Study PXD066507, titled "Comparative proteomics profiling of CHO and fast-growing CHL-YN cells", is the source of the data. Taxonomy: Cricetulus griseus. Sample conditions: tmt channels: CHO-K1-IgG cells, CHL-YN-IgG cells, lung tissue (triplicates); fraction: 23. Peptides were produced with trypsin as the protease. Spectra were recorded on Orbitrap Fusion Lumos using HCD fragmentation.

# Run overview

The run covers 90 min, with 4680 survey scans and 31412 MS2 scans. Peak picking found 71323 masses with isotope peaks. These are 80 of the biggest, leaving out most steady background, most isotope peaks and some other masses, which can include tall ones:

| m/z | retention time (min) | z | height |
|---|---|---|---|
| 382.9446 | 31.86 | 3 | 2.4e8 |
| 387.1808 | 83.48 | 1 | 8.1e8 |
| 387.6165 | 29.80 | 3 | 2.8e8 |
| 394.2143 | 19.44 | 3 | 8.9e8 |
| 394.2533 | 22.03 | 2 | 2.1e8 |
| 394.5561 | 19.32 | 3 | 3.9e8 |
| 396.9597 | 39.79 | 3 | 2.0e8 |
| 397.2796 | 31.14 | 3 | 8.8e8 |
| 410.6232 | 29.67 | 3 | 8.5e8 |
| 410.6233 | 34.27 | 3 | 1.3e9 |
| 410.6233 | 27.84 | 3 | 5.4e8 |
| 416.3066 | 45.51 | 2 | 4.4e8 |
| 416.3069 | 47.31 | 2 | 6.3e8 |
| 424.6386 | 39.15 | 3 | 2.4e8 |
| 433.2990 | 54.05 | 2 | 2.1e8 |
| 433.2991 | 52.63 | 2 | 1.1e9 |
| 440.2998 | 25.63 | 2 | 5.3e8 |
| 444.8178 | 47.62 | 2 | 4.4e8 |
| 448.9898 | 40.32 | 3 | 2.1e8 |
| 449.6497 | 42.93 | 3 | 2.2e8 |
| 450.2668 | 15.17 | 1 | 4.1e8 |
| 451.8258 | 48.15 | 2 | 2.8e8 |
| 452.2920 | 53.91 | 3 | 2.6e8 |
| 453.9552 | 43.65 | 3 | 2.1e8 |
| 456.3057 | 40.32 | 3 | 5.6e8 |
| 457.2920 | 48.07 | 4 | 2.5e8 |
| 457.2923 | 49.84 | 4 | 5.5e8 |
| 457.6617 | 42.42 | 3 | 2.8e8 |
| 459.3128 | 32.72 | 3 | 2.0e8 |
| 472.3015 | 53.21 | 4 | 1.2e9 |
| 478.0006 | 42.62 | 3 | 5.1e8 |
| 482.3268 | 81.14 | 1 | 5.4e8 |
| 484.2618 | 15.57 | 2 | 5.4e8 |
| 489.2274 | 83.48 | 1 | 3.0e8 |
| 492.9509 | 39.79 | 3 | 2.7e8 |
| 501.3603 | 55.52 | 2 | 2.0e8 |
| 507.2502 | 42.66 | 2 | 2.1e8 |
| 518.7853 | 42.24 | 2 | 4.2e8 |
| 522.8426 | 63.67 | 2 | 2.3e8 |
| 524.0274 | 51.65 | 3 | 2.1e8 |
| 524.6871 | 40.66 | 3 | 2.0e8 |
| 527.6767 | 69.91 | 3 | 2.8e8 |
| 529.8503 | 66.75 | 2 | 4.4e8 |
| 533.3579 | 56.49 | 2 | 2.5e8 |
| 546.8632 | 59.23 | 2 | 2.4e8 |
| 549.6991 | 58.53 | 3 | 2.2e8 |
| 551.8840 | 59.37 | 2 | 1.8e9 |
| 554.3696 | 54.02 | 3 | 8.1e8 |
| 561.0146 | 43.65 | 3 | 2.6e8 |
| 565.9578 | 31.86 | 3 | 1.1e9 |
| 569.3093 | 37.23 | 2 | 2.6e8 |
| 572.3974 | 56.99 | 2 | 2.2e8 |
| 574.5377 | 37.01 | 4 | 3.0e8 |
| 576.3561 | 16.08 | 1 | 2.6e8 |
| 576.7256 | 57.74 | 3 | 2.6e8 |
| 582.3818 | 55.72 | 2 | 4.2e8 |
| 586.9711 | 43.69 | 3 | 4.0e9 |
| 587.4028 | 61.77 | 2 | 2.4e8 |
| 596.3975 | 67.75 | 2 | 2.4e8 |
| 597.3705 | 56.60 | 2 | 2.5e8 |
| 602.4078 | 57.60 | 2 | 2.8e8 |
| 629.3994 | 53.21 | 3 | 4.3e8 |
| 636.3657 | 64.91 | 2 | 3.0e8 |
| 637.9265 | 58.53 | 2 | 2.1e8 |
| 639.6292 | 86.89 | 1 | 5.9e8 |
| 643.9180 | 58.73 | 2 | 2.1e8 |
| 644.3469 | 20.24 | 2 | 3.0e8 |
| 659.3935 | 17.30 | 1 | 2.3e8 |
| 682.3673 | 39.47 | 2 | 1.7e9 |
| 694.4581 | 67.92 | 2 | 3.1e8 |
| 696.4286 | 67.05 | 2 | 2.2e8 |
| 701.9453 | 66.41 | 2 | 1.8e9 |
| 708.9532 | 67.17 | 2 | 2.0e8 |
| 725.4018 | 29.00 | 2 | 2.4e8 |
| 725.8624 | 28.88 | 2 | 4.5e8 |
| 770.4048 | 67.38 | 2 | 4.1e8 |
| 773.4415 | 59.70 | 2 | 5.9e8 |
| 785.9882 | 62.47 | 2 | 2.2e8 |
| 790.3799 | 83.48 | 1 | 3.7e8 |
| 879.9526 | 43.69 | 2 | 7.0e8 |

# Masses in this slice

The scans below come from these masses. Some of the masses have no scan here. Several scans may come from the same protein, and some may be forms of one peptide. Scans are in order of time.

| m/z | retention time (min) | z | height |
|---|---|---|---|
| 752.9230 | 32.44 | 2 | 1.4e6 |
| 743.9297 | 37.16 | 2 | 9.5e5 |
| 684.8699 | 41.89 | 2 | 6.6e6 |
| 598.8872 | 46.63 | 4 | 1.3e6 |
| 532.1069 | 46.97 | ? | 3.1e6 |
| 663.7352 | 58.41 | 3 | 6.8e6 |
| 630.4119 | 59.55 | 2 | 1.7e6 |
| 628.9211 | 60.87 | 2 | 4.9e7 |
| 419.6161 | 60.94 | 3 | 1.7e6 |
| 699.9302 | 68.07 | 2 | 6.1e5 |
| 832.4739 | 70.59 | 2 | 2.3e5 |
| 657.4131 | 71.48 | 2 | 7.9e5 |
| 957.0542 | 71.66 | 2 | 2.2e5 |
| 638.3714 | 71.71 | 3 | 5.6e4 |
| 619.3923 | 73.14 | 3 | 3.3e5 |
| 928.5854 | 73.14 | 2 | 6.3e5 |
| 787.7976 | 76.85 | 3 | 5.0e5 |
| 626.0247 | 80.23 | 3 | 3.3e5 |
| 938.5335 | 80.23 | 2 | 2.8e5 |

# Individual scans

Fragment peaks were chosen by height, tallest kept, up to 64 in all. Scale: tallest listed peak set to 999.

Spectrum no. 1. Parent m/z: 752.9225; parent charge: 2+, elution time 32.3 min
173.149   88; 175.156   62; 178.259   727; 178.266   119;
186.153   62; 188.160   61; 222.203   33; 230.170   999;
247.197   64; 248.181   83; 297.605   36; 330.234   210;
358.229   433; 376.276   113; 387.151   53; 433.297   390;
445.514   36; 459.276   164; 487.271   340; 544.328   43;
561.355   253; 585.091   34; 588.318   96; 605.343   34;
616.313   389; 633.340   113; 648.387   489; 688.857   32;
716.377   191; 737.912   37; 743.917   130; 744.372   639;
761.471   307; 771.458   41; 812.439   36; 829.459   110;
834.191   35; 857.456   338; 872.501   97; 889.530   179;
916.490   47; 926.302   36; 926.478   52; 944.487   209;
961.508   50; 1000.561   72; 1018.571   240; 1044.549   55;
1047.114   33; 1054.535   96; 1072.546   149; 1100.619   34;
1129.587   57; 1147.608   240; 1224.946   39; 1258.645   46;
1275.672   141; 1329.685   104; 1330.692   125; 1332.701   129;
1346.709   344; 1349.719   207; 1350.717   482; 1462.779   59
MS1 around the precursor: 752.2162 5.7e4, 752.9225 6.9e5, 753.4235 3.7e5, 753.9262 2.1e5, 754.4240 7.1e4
Ions assigned:
* 376.28 = y1 +K[+229.1629]
* 433.30 = y2 +G
* 561.36 = y3 +Q
* 648.39 = y4 +S
* 761.47 = y5 +L
* 889.53 = y6 +Q
* 1018.57 = y7 +E
* 1147.61 = y8 +E
* 358.23 = b1 +[+229.1629]-Q
* 487.27 = b2 +E
* 616.31 = b3 +E
* 744.37 = b4 +Q
* 857.46 = b5 +L
* 944.49 = b6 +S
* 1072.55 = b7 +Q
* 544.33 = y3-NH3
* 872.50 = y6-NH3
* 1000.56 = y7-H2O
* 926.48 = b6-H2O
* 1054.54 = b7-H2O
* 330.23 = a1
* 459.28 = a2
* 588.32 = a3
* 716.38 = a4
* 829.46 = a5
* 916.49 = a6
* 1044.55 = a7
* 743.92 = precursor-H2O++
* 387.15 = internal-EEQ
* 230.17 = intact tag
Sequences that fit:
1. [+229.1629]-QEEQLSQGK[+229.1629] (confidence 99%)

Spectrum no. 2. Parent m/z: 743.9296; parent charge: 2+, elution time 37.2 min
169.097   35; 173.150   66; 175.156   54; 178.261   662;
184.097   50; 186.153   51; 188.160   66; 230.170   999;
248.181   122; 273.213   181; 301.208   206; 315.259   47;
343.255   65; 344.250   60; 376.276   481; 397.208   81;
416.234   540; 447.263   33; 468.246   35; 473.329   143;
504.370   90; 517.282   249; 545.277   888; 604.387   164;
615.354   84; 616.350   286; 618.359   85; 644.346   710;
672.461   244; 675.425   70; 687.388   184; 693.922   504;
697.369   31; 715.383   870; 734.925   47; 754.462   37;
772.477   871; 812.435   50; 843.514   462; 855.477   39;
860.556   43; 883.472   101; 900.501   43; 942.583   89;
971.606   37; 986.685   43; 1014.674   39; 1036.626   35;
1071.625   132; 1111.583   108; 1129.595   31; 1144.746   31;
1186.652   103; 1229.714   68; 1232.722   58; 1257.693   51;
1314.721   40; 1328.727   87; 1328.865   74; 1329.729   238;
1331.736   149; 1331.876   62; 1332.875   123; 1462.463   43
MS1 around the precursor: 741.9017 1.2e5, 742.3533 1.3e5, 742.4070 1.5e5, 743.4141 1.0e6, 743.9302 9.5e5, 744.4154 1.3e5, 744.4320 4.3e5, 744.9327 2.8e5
Ions assigned:
* 376.28 = y1 +K[+229.1629]
* 604.39 = y2 +K[+100.0160]
* 675.43 = y3 +A
* 772.48 = y4 +P
* 843.51 = y5 +A
* 942.58 = y6 +V
* 1071.63 = y7 +E
* 1186.65 = y8 +D
* 301.21 = b1 +[+229.1629]-A
* 416.23 = b2 +D
* 545.28 = b3 +E
* 644.35 = b4 +V
* 715.38 = b5 +A
* 812.44 = b6 +P
* 883.47 = b7 +A
* 1111.58 = b8 +K[+100.0160]
* 754.46 = y4-H2O
* 697.37 = b5-H2O
* 273.21 = a1
* 517.28 = a3
* 616.35 = a4
* 687.39 = a5
* 855.48 = a7
* 734.93 = precursor-H2O++
* 169.10 = internal-AP
* 397.21 = internal-PAK[+100.0160]
* 468.25 = internal-APAK[+100.0160]
* 230.17 = intact tag
Sequences that fit:
1. [+229.1629]-ADEVAPAK[+100.0160]K[+229.1629] (confidence 90%)

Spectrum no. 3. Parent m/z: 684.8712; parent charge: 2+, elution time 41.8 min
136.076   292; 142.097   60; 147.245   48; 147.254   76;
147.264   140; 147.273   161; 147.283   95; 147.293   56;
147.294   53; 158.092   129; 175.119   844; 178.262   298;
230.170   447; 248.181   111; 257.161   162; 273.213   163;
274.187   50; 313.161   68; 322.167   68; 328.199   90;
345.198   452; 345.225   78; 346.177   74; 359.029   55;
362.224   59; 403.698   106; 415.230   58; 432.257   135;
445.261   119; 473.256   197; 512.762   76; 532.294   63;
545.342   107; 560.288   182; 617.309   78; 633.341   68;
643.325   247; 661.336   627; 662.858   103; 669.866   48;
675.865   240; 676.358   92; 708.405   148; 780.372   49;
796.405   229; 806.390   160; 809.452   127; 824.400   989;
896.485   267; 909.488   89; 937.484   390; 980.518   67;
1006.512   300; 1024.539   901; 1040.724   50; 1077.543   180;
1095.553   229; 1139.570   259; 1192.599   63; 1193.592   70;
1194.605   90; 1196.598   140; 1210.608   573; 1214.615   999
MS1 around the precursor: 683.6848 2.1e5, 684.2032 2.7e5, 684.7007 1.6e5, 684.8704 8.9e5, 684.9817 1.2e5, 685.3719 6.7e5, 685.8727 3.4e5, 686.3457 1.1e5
Ions assigned:
* 175.12 = y1 +R
* 274.19 = y2 +V
* 345.23 = y3 +A
* 432.26 = y4 +S
* 545.34 = y5 +I
* 708.41 = y6 +Y
* 809.45 = y7 +T
* 896.49 = y8 +S
* 1024.54 = y9 +Q
* 345.20 = b1 +[+229.1629]-D
* 473.26 = b2 +Q
* 560.29 = b3 +S
* 661.34 = b4 +T
* 824.40 = b5 +Y
* 937.48 = b6 +I
* 1095.55 = b8 +SA
* 158.09 = y1-NH3
* 257.16 = y2-NH3
* 328.20 = y3-NH3
* 415.23 = y4-NH3
* 643.33 = b4-H2O
* 806.39 = b5-H2O
* 1006.51 = b7-H2O
* 1077.54 = b8-H2O
* 445.26 = a2
* 532.29 = a3
* 633.34 = a4
* 796.41 = a5
* 909.49 = a6
* 675.87 = precursor-H2O++
* 676.36 = precursor-NH3++
* 136.08 = imm(Y)
* 230.17 = intact tag
Sequences that fit:
1. [+229.1629]-DQSTYISAVR (confidence 99%)

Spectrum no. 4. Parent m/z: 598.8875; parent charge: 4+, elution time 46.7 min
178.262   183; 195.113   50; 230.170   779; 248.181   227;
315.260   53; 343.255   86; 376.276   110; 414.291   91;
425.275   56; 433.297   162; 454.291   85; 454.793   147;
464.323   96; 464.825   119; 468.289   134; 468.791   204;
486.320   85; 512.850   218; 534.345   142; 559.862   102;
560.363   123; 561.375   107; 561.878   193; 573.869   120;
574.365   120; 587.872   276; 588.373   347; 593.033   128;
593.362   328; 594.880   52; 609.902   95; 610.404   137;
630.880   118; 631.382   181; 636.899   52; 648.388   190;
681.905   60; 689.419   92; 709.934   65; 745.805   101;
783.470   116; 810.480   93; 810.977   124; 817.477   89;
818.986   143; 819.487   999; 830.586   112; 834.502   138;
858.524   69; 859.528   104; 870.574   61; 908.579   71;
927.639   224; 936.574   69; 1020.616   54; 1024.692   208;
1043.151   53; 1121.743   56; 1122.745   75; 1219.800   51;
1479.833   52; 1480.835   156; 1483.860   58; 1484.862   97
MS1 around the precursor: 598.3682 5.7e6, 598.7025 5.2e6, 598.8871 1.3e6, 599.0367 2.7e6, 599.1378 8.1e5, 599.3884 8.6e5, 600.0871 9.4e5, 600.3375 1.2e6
Ions assigned:
* 376.28 = y1 +K[+229.1629]
* 830.59 = y3 +PK[+229.1629]
* 927.64 = y4 +P
* 464.32 = y4++
* 1024.69 = y5 +P
* 512.85 = y5++
* 1121.74 = y6 +P
* 561.38 = y6++
* 609.90 = y7++ +P
* 343.26 = b1 +[+229.1629]-L
* 414.29 = b2 +A
* 689.42 = b4 +FQ
* 817.48 = b5 +Q
* 587.87 = b6++ +K[+229.1629]
* 315.26 = a1
* 230.17 = intact tag
* 588.37 = b6++ M+1
* 610.40 = y7++ M+1
* 1122.75 = y6 M+1
Sequences that fit:
1. [+229.1629]-LAFQQK[+229.1629]PPPPPK[+229.1629]K[+229.1629] (confidence 99%)

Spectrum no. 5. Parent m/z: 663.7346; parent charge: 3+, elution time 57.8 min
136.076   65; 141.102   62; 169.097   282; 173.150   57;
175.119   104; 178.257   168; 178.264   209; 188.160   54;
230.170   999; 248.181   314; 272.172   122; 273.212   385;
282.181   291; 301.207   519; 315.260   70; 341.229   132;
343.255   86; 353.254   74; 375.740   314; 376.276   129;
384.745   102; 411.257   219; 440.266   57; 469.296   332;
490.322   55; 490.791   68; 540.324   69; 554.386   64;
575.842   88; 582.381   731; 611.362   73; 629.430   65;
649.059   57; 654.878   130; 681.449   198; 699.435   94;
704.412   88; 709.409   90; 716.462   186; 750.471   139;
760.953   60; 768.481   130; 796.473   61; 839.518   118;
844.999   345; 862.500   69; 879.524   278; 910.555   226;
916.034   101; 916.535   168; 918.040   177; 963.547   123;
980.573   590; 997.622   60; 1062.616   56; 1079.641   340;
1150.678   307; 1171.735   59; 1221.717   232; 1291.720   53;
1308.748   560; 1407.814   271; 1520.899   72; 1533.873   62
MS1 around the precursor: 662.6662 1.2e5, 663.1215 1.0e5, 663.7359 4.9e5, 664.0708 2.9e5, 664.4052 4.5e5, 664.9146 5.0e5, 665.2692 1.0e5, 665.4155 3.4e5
Ions assigned:
* 175.12 = y1 +R
* 272.17 = y2 +P
* 629.43 = y3 +K[+229.1629]
* 716.46 = y4 +S
* 879.52 = y5 +Y
* 440.27 = y5++
* 980.57 = y6 +T
* 490.79 = y6++
* 1079.64 = y7 +V
* 540.32 = y7++
* 1150.68 = y8 +A
* 575.84 = y8++
* 1221.72 = y9 +A
* 611.36 = y9++
* 1308.75 = y10 +S
* 654.88 = y10++
* 1407.81 = y11 +V
* 704.41 = y11++
* 1520.90 = y12 +L
* 760.95 = y12++
* 796.47 = y13++ +A
* 845.00 = y14++ +P
* 301.21 = b1 +[+229.1629]-A
* 469.30 = b3 +PA
* 582.38 = b4 +L
* 681.45 = b5 +V
* 768.48 = b6 +S
* 839.52 = b7 +A
* 910.56 = b8 +A
* 699.44 = y4-NH3
* 862.50 = y5-NH3
* 963.55 = y6-NH3
* 1062.62 = y7-NH3
* 1291.72 = y10-NH3
* 750.47 = b6-H2O
* 273.21 = a1
* 554.39 = a4
* 141.10 = internal-PA-CO
* 169.10 = internal-PA
* 282.18 = internal-PAL
* 709.41 = internal-TYSK[+229.1629]
* 136.08 = imm(Y)
* 230.17 = intact tag
Sequences that fit:
1. [+229.1629]-APALVSAAVTYSK[+229.1629]PR (confidence 99%)

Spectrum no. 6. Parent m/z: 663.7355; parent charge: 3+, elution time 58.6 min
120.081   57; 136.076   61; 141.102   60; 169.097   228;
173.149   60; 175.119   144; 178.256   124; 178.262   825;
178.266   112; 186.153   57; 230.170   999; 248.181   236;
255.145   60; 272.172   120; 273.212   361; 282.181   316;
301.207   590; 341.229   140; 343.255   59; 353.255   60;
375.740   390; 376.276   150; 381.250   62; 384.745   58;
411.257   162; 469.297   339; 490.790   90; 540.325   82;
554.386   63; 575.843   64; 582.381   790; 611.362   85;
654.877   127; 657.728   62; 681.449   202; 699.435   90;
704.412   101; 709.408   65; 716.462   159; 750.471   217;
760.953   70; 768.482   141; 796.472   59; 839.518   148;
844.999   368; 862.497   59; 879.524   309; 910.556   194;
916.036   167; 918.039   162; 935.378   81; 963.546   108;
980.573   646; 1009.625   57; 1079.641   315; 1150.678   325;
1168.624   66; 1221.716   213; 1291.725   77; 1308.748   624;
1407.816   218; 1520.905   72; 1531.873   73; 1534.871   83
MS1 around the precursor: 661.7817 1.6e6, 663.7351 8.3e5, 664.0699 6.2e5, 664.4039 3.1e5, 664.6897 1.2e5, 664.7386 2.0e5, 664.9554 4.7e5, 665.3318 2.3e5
Same precursor as scan 5. Recurring here: scan 5's y10, y10++, y11, y11++, y12, y12++, y13++ and y14++.
Ions assigned:
* 175.12 = y1 +R
* 272.17 = y2 +P
* 716.46 = y4 +SK[+229.1629]
* 879.52 = y5 +Y
* 980.57 = y6 +T
* 490.79 = y6++
* 1079.64 = y7 +V
* 540.33 = y7++
* 1150.68 = y8 +A
* 575.84 = y8++
* 1221.72 = y9 +A
* 611.36 = y9++
* 1308.75 = y10 +S
* 654.88 = y10++
* 1407.82 = y11 +V
* 704.41 = y11++
* 1520.91 = y12 +L
* 760.95 = y12++
* 796.47 = y13++ +A
* 845.00 = y14++ +P
* 301.21 = b1 +[+229.1629]-A
* 469.30 = b3 +PA
* 582.38 = b4 +L
* 681.45 = b5 +V
* 768.48 = b6 +S
* 839.52 = b7 +A
* 910.56 = b8 +A
* 1009.63 = b9 +V
* 255.15 = y2-NH3
* 699.44 = y4-NH3
* 862.50 = y5-NH3
* 963.55 = y6-NH3
* 1291.73 = y10-NH3
* 750.47 = b6-H2O
* 273.21 = a1
* 554.39 = a4
* 657.73 = precursor-H2O+++
* 141.10 = internal-PA-CO
* 169.10 = internal-PA
* 282.18 = internal-PAL
* 381.25 = internal-PALV
* 709.41 = internal-TYSK[+229.1629]
* 136.08 = imm(Y)
* 230.17 = intact tag
Sequences that fit:
1. [+229.1629]-APALVSAAVTYSK[+229.1629]PR (confidence 99%)

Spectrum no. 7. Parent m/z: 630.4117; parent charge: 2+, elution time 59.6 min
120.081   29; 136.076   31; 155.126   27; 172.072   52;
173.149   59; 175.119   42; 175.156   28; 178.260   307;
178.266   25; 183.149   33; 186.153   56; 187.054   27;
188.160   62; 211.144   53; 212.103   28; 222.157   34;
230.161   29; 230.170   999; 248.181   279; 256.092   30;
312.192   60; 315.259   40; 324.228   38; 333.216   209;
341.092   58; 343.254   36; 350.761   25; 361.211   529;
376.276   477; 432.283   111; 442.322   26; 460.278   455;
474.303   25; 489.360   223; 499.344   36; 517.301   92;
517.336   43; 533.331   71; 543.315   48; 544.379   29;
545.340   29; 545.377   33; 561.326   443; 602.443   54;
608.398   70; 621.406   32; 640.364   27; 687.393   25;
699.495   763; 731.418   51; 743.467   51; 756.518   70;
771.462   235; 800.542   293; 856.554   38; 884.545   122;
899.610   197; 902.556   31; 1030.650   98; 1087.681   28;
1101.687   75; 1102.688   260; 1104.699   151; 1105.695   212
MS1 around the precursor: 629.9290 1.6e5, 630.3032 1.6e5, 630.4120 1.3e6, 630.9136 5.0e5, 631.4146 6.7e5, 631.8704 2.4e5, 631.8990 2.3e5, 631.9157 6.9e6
Ions assigned:
* 376.28 = y1 +K[+229.1629]
* 489.36 = y2 +I
* 602.44 = y3 +L
* 699.50 = y4 +P
* 800.54 = y5 +T
* 899.61 = y6 +V
* 361.21 = b1 +[+229.1629]-M
* 460.28 = b2 +V
* 561.33 = b3 +T
* 771.46 = b5 +PL
* 884.55 = b6 +I
* 543.32 = b3-H2O
* 640.36 = b4-H2O
* 333.22 = a1
* 432.28 = a2
* 533.33 = a3
* 743.47 = a5
* 856.55 = a6
* 621.41 = precursor-H2O++
* 183.15 = internal-PL-CO
* 211.14 = internal-PL
* 312.19 = internal-TPL
* 324.23 = internal-PLI
* 230.17 = intact tag
Sequences that fit:
1. [+229.1629]-MVTPLIK[+229.1629] (confidence 99%)

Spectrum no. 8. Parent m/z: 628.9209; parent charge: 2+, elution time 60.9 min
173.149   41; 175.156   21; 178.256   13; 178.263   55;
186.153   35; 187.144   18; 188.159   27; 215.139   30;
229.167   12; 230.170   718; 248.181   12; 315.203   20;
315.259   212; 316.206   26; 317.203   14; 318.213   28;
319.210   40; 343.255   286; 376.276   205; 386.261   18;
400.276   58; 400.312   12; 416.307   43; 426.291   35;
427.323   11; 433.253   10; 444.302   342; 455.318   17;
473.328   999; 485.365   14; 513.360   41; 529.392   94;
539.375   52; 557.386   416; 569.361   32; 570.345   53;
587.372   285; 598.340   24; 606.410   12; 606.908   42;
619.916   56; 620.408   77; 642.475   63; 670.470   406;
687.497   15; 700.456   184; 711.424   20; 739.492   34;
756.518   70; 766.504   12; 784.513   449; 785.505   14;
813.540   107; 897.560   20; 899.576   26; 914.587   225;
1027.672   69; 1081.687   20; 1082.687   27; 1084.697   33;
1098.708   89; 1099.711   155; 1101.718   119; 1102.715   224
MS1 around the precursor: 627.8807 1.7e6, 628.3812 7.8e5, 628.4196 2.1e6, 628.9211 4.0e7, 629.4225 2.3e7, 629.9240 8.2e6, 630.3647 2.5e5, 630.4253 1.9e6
Ions assigned:
* 376.28 = y1 +K[+229.1629]
* 473.33 = y2 +P
* 587.37 = y3 +N
* 700.46 = y4 +L
* 813.54 = y5 +L
* 914.59 = y6 +T
* 343.26 = b1 +[+229.1629]-L
* 444.30 = b2 +T
* 557.39 = b3 +L
* 670.47 = b4 +L
* 784.51 = b5 +N
* 455.32 = y2-H2O
* 569.36 = y3-H2O
* 570.35 = y3-NH3
* 897.56 = y6-NH3
* 426.29 = b2-H2O
* 539.38 = b3-H2O
* 766.50 = b5-H2O
* 315.26 = a1
* 416.31 = a2
* 529.39 = a3
* 642.48 = a4
* 756.52 = a5
* 619.92 = precursor-H2O++
* 620.41 = precursor-NH3++
* 187.14 = internal-TL-CO
* 215.14 = internal-TL
* 230.17 = intact tag
Sequences that fit:
1. [+229.1629]-LTLLNPK[+229.1629] (confidence 98%)

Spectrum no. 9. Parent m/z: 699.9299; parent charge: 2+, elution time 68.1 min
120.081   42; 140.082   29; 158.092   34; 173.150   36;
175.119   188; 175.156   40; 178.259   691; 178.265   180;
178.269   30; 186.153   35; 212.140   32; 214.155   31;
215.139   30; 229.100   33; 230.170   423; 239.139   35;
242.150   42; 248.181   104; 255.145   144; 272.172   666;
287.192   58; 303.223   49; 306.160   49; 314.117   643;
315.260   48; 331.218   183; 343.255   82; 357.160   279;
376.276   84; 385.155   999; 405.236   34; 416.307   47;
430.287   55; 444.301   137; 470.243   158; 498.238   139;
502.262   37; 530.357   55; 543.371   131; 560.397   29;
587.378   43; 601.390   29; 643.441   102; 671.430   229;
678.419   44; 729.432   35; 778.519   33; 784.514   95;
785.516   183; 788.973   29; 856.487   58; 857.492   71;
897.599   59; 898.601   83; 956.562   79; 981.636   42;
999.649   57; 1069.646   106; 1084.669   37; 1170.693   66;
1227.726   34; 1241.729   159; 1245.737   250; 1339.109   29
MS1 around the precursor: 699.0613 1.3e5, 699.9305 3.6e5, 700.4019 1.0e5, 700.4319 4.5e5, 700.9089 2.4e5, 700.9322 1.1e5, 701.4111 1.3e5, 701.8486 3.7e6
Ions assigned:
* 175.12 = y1 +R
* 272.17 = y2 +P
* 502.26 = y4 +TE
* 856.49 = y7 +QIL
* 331.22 = b1 +[+229.1629]-T
* 444.30 = b2 +L
* 543.37 = b3 +V
* 671.43 = b4 +Q
* 784.51 = b5 +I
* 897.60 = b6 +L
* 158.09 = y1-NH3
* 255.15 = y2-NH3
* 303.22 = a1
* 416.31 = a2
* 230.17 = intact tag
Sequences that fit:
1. [+229.1629]-TLVQILTEPR (confidence 99%)

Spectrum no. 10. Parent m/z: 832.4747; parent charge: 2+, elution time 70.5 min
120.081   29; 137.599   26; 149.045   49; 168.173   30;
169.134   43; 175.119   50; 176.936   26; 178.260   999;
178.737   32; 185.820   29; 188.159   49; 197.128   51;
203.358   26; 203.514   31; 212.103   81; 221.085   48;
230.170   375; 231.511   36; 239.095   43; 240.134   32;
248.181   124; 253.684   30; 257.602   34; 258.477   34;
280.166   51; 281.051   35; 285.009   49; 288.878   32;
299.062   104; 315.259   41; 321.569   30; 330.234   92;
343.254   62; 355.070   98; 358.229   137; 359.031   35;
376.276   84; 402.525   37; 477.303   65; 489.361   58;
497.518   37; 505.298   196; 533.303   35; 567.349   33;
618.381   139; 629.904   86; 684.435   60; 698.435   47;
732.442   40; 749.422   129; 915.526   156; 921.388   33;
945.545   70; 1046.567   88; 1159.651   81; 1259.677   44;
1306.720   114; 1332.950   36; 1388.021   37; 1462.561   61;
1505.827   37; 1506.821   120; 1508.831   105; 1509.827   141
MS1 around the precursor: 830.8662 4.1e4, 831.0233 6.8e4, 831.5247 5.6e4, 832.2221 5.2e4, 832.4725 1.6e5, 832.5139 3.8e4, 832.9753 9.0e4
Ions assigned:
* 175.12 = y1 +R
* 533.30 = y5
* 915.53 = y9
* 1046.57 = y10 +M
* 1159.65 = y11 +I
* 1306.72 = y12 +F
* 358.23 = b1 +[+229.1629]-Q
* 505.30 = b2 +F
* 618.38 = b3 +I
* 749.42 = b4 +M
* 945.55 = b6 +PV
* 330.23 = a1
* 477.30 = a2
* 567.35 = internal-PVVSAI
* 120.08 = imm(F)
* 230.17 = intact tag
Sequences that fit:
1. [+229.1629]-QFIMPVVSAISSR (confidence 99%)

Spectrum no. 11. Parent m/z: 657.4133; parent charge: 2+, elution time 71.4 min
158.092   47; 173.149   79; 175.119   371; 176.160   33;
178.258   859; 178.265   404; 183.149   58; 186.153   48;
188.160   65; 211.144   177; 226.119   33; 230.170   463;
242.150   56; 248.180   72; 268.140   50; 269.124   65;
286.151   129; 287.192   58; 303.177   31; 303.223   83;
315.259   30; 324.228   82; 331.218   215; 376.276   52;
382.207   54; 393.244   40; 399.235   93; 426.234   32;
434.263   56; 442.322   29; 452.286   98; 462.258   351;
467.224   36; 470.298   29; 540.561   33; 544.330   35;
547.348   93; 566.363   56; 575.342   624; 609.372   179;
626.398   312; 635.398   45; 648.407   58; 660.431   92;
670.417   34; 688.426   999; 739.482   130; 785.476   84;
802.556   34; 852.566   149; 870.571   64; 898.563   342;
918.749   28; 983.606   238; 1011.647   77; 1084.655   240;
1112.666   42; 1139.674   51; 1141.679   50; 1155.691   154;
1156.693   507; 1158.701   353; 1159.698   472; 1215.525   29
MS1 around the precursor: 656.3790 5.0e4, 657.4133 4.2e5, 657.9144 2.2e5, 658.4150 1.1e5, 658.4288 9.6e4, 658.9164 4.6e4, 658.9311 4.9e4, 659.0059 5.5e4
Ions assigned:
* 175.12 = y1 +R
* 303.18 = y2 +Q
* 626.40 = y5 +PLL
* 739.48 = y6 +L
* 852.57 = y7 +L
* 983.61 = y8 +M
* 331.22 = b1 +[+229.1629]-T
* 462.26 = b2 +M
* 575.34 = b3 +L
* 688.43 = b4 +L
* 785.48 = b5 +P
* 898.56 = b6 +L
* 1011.65 = b7 +L
* 158.09 = y1-NH3
* 286.15 = y2-NH3
* 399.24 = y3-NH3
* 609.37 = y5-NH3
* 670.42 = b4-H2O
* 303.22 = a1
* 434.26 = a2
* 547.35 = a3
* 660.43 = a4
* 870.57 = a6
* 648.41 = precursor-H2O++
* 183.15 = internal-LP-CO
* 211.14 = internal-LP
* 242.15 = internal-LQ
* 324.23 = internal-LLP
* 452.29 = internal-PLLQ
* 230.17 = intact tag
Sequences that fit:
1. [+229.1629]-TMLLPLLQR (confidence 99%)

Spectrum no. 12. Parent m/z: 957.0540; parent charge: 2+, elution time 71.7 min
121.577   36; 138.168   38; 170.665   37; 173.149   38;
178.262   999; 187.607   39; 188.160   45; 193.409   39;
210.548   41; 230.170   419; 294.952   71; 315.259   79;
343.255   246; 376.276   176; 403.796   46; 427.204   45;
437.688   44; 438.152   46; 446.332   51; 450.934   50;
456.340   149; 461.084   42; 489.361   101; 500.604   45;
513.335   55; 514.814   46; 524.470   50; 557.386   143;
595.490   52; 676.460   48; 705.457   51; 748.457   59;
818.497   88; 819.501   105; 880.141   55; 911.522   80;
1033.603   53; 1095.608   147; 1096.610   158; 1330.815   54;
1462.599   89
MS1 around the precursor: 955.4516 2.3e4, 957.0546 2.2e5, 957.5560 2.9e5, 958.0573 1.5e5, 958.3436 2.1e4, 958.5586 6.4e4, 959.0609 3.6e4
Ions assigned:
* 376.28 = y1 +K[+229.1629]
* 489.36 = y2 +L
* 748.46 = y4 +C[+57.0215]V
* 911.52 = y5 +Y
* 1095.61 = y7 +PS
* 343.26 = b1 +[+229.1629]-L
* 456.34 = b2 +L
* 557.39 = b3 +T
* 818.50 = b5 +FN
* 315.26 = a1
* 230.17 = intact tag
* 1096.61 = y7 M+1
Sequences that fit:
1. [+229.1629]-LLTFNPSYC[+57.0215]VLK[+229.1629] (confidence 99%)

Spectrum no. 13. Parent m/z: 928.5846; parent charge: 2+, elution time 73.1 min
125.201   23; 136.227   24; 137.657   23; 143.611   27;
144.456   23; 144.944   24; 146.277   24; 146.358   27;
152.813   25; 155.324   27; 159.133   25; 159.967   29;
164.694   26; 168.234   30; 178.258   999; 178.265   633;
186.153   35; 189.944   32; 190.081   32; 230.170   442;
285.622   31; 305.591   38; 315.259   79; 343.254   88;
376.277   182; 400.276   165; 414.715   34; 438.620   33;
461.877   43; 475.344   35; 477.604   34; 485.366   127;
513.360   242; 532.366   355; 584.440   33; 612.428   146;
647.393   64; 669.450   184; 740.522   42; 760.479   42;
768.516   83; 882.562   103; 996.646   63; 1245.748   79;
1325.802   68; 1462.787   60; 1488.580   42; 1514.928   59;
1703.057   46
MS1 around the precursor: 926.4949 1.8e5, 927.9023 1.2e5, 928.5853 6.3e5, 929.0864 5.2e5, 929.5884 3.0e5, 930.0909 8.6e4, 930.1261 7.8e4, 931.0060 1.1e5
Ions assigned:
* 376.28 = y1 +K[+229.1629]
* 475.34 = y2 +V
* 532.37 = y3 +G
* 647.39 = y4 +D
* 760.48 = y5 +L
* 343.25 = b1 +[+229.1629]-L
* 400.28 = b2 +G
* 513.36 = b3 +L
* 612.43 = b4 +V
* 669.45 = b5 +G
* 768.52 = b6 +V
* 882.56 = b7 +N
* 1325.80 = y11-H2O
* 315.26 = a1
* 485.37 = a3
* 740.52 = a6
* 230.17 = intact tag
Sequences that fit:
1. [+229.1629]-LGLVGVNLTLDGVK[+229.1629] (confidence 99%)

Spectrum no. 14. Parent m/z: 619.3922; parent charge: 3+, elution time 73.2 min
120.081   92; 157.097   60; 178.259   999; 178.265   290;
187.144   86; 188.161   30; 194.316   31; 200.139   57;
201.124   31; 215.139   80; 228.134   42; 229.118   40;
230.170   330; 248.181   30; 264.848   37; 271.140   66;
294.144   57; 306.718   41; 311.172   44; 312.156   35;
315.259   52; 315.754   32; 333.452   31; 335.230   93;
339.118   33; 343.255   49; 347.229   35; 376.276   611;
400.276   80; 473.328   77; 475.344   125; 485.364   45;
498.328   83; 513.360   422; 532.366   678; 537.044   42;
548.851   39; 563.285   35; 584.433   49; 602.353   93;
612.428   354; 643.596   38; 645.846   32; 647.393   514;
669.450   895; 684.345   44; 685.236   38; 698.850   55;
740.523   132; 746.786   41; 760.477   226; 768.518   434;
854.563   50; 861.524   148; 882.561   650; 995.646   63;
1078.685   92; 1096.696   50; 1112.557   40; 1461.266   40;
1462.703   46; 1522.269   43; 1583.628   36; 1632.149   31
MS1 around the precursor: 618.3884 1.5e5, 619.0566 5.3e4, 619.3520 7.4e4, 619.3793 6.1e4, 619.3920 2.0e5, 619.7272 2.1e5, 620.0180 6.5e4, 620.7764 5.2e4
Same neutral mass as scan 13, at another charge and at about the same time. Recurring here: that scan's b5, b6, b7, y1, y2, y3, y4 and y5.
Ions assigned:
* 376.28 = y1 +K[+229.1629]
* 475.34 = y2 +V
* 532.37 = y3 +G
* 647.39 = y4 +D
* 760.48 = y5 +L
* 861.52 = y6 +T
* 343.26 = b1 +[+229.1629]-L
* 400.28 = b2 +G
* 513.36 = b3 +L
* 612.43 = b4 +V
* 669.45 = b5 +G
* 768.52 = b6 +V
* 882.56 = b7 +N
* 995.65 = b8 +L
* 1096.70 = b9 +T
* 1078.69 = b9-H2O
* 315.26 = a1
* 485.36 = a3
* 584.43 = a4
* 740.52 = a6
* 854.56 = a7
* 157.10 = internal-VG
* 187.14 = internal-LT-CO
* 200.14 = internal-NL-CO
* 201.12 = internal-LD-CO
* 215.14 = internal-LT
* 228.13 = internal-NL
* 229.12 = internal-LD
* 271.14 = internal-GVN
* 230.17 = intact tag
Sequences that fit:
1. [+229.1629]-LGLVGVNLTLDGVK[+229.1629] (confidence 99%)

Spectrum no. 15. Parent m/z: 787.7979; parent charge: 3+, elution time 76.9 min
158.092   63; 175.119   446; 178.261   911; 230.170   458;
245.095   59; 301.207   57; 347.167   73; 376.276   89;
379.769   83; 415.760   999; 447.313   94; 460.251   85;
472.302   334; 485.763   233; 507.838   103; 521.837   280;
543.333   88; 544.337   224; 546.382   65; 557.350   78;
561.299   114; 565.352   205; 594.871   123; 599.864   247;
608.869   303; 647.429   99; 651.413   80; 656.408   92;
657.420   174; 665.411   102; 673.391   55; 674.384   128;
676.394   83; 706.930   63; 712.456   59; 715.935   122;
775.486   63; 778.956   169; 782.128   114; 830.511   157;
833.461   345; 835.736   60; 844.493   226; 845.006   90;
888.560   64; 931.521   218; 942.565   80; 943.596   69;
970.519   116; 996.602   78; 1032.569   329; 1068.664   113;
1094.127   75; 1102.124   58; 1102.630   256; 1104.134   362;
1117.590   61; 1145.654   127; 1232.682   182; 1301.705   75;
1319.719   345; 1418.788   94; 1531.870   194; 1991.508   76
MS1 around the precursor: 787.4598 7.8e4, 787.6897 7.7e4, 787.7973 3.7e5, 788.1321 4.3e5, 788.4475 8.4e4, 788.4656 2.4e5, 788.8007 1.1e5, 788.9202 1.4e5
Ions assigned:
* 175.12 = y1 +R
* 347.17 = y3 +GD
* 460.25 = y4 +I
* 561.30 = y5 +T
* 674.38 = y6 +L
* 844.49 = y8 +GL
* 931.52 = y9 +S
* 1032.57 = y10 +T
* 1145.65 = y11 +L
* 1232.68 = y12 +S
* 1319.72 = y13 +S
* 1418.79 = y14 +V
* 1531.87 = y15 +L
* 301.21 = b1 +[+229.1629]-A
* 830.51 = b4 +GK[+229.1629]D
* 415.76 = b4++
* 943.60 = b5 +L
* 472.30 = b5++
* 521.84 = b6++ +V
* 565.35 = b7++ +S
* 608.87 = b8++ +S
* 665.41 = b9++ +L
* 715.94 = b10++ +T
* 1094.13 = b18++
* 158.09 = y1-NH3
* 1301.71 = y13-H2O
* 599.86 = b8-H2O++
* 656.41 = b9-H2O++
* 706.93 = b10-H2O++
* 778.96 = b12-H2O++
* 942.57 = b15-H2O++
* 782.13 = precursor-NH3+++
* 230.17 = intact tag
Sequences that fit:
1. [+229.1629]-AGK[+229.1629]DLVSSLTSGLLTIGDR (confidence 99%)

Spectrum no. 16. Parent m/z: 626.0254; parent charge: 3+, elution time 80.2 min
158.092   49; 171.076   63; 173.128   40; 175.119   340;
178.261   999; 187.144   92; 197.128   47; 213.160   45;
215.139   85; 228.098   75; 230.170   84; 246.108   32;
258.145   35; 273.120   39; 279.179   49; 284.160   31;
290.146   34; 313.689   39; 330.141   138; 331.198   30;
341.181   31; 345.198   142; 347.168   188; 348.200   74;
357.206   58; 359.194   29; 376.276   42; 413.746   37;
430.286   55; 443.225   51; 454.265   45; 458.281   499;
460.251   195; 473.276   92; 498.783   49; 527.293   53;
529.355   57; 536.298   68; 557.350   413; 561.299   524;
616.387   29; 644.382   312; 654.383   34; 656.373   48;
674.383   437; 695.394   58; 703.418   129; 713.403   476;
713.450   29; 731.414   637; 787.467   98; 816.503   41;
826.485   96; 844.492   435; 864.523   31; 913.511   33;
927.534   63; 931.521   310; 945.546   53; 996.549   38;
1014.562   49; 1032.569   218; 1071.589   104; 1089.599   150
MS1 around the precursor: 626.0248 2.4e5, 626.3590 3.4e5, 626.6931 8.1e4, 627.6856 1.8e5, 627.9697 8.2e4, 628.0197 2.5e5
Compared with scan 15, this peptide measures about 485.32 Da lighter. The peaks in common include that scan's y1, y3, y4, y5, y6 and y9. Shifted by that mass: that scan's b4 to 345.20 (b1 here), b5 to 458.28 (b2 here).
Ions assigned:
* 175.12 = y1 +R
* 290.15 = y2 +D
* 347.17 = y3 +G
* 460.25 = y4 +I
* 561.30 = y5 +T
* 674.38 = y6 +L
* 787.47 = y7 +L
* 931.52 = y9 +SG
* 345.20 = b1 +[+229.1629]-D
* 458.28 = b2 +L
* 557.35 = b3 +V
* 644.38 = b4 +S
* 731.41 = b5 +S
* 844.49 = b6 +L
* 945.55 = b7 +T
* 1032.57 = b8 +S
* 1089.60 = b9 +G
* 158.09 = y1-NH3
* 273.12 = y2-NH3
* 330.14 = y3-NH3
* 443.23 = y4-NH3
* 656.37 = y6-H2O
* 413.75 = y8-H2O++
* 913.51 = y9-H2O
* 713.40 = b5-H2O
* 826.49 = b6-H2O
* 927.53 = b7-H2O
* 1014.56 = b8-H2O
* 1071.59 = b9-H2O
* 430.29 = a2
* 529.36 = a3
* 616.39 = a4
* 703.42 = a5
* 816.50 = a6
* 187.14 = internal-LT-CO
* 197.13 = internal-LT-H2O
* 213.16 = internal-LV
* 215.14 = internal-LT
* 228.10 = internal-TSG-H2O
* 246.11 = internal-TSG
* 258.15 = internal-SGL
* 359.19 = internal-LTSG
* 230.17 = intact tag
Sequences that fit:
1. [+229.1629]-DLVSSLTSGLLTIGDR (confidence 99%)

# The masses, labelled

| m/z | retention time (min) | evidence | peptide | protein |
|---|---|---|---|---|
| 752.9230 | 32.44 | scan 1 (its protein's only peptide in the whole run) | [+229.1629]-QEEQLSQGK[+229.1629] | AP-4 complex subunit epsilon (A0A8C2MY12) (rests on one peptide) |
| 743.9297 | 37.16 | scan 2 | [+229.1629]-ADEVAPAK[+100.0160]K[+229.1629] | Acly |
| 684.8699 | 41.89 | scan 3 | [+229.1629]-DQSTYISAVR | Nuclear RNA export factor 1 (G3II27) |
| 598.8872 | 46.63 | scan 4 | [+229.1629]-LAFQQK[+229.1629]PPPPPK[+229.1629]K[+229.1629] | Clpx |
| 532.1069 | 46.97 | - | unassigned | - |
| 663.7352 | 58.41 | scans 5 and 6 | [+229.1629]-APALVSAAVTYSK[+229.1629]PR | a variant or close relative of Histone-lysine N-methyltransferase 2A (A0A061I640) |
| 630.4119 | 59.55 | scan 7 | [+229.1629]-MVTPLIK[+229.1629] | PGS1 |
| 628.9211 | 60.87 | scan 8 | [+229.1629]-LTLLNPK[+229.1629] | Acly |
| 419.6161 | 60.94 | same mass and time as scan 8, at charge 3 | [+229.1629]-LTLLNPK[+229.1629] | Acly |
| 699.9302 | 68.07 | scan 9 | [+229.1629]-TLVQILTEPR | Clpx |
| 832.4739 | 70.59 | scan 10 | [+229.1629]-QFIMPVVSAISSR | Histone-lysine N-methyltransferase 2A (A0A061I640) |
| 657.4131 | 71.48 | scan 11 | [+229.1629]-TMLLPLLQR | PGS1 |
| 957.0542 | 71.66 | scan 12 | [+229.1629]-LLTFNPSYC[+57.0215]VLK[+229.1629] | Histone-lysine N-methyltransferase 2A (A0A061I640) |
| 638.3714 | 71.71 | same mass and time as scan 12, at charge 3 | [+229.1629]-LLTFNPSYC[+57.0215]VLK[+229.1629] | Histone-lysine N-methyltransferase 2A (A0A061I640) |
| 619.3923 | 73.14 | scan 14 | [+229.1629]-LGLVGVNLTLDGVK[+229.1629] | Acly |
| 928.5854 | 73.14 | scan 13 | [+229.1629]-LGLVGVNLTLDGVK[+229.1629] | Acly |
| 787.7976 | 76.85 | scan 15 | [+229.1629]-AGK[+229.1629]DLVSSLTSGLLTIGDR | Acly |
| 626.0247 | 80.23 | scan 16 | [+229.1629]-DLVSSLTSGLLTIGDR | Acly |
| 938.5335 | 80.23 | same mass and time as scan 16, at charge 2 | [+229.1629]-DLVSSLTSGLLTIGDR | Acly |

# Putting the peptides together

- Scans 2, 8, 13, 14, 15 and 16: 5 peptides of ATP-citrate synthase (Acly, A0A9J7GE25). These scans cover residues 69-82, 266-272, 461-469 and 916-934 of its 1101 residues.
- Scans 4 and 9: 2 peptides of ATP-dependent clpX-like chaperone, mitochondrial (Clpx, A0A8C2QM19). These scans cover residues 159-171 and 513-522 of its 633 residues.
- Scans 5, 6, 10 and 12: 3 peptides of Histone-lysine N-methyltransferase 2A (H671_4g12979, A0A061I640) or of its close relatives.
- Scans 7 and 11: 2 peptides of CDP-diacylglycerol--glycerol-3-phosphate 3-phosphatidyltransferase, mitochondrial (PGS1, Q9Z2Z7). These scans cover residues 174-182 and 544-550 of its 553 residues.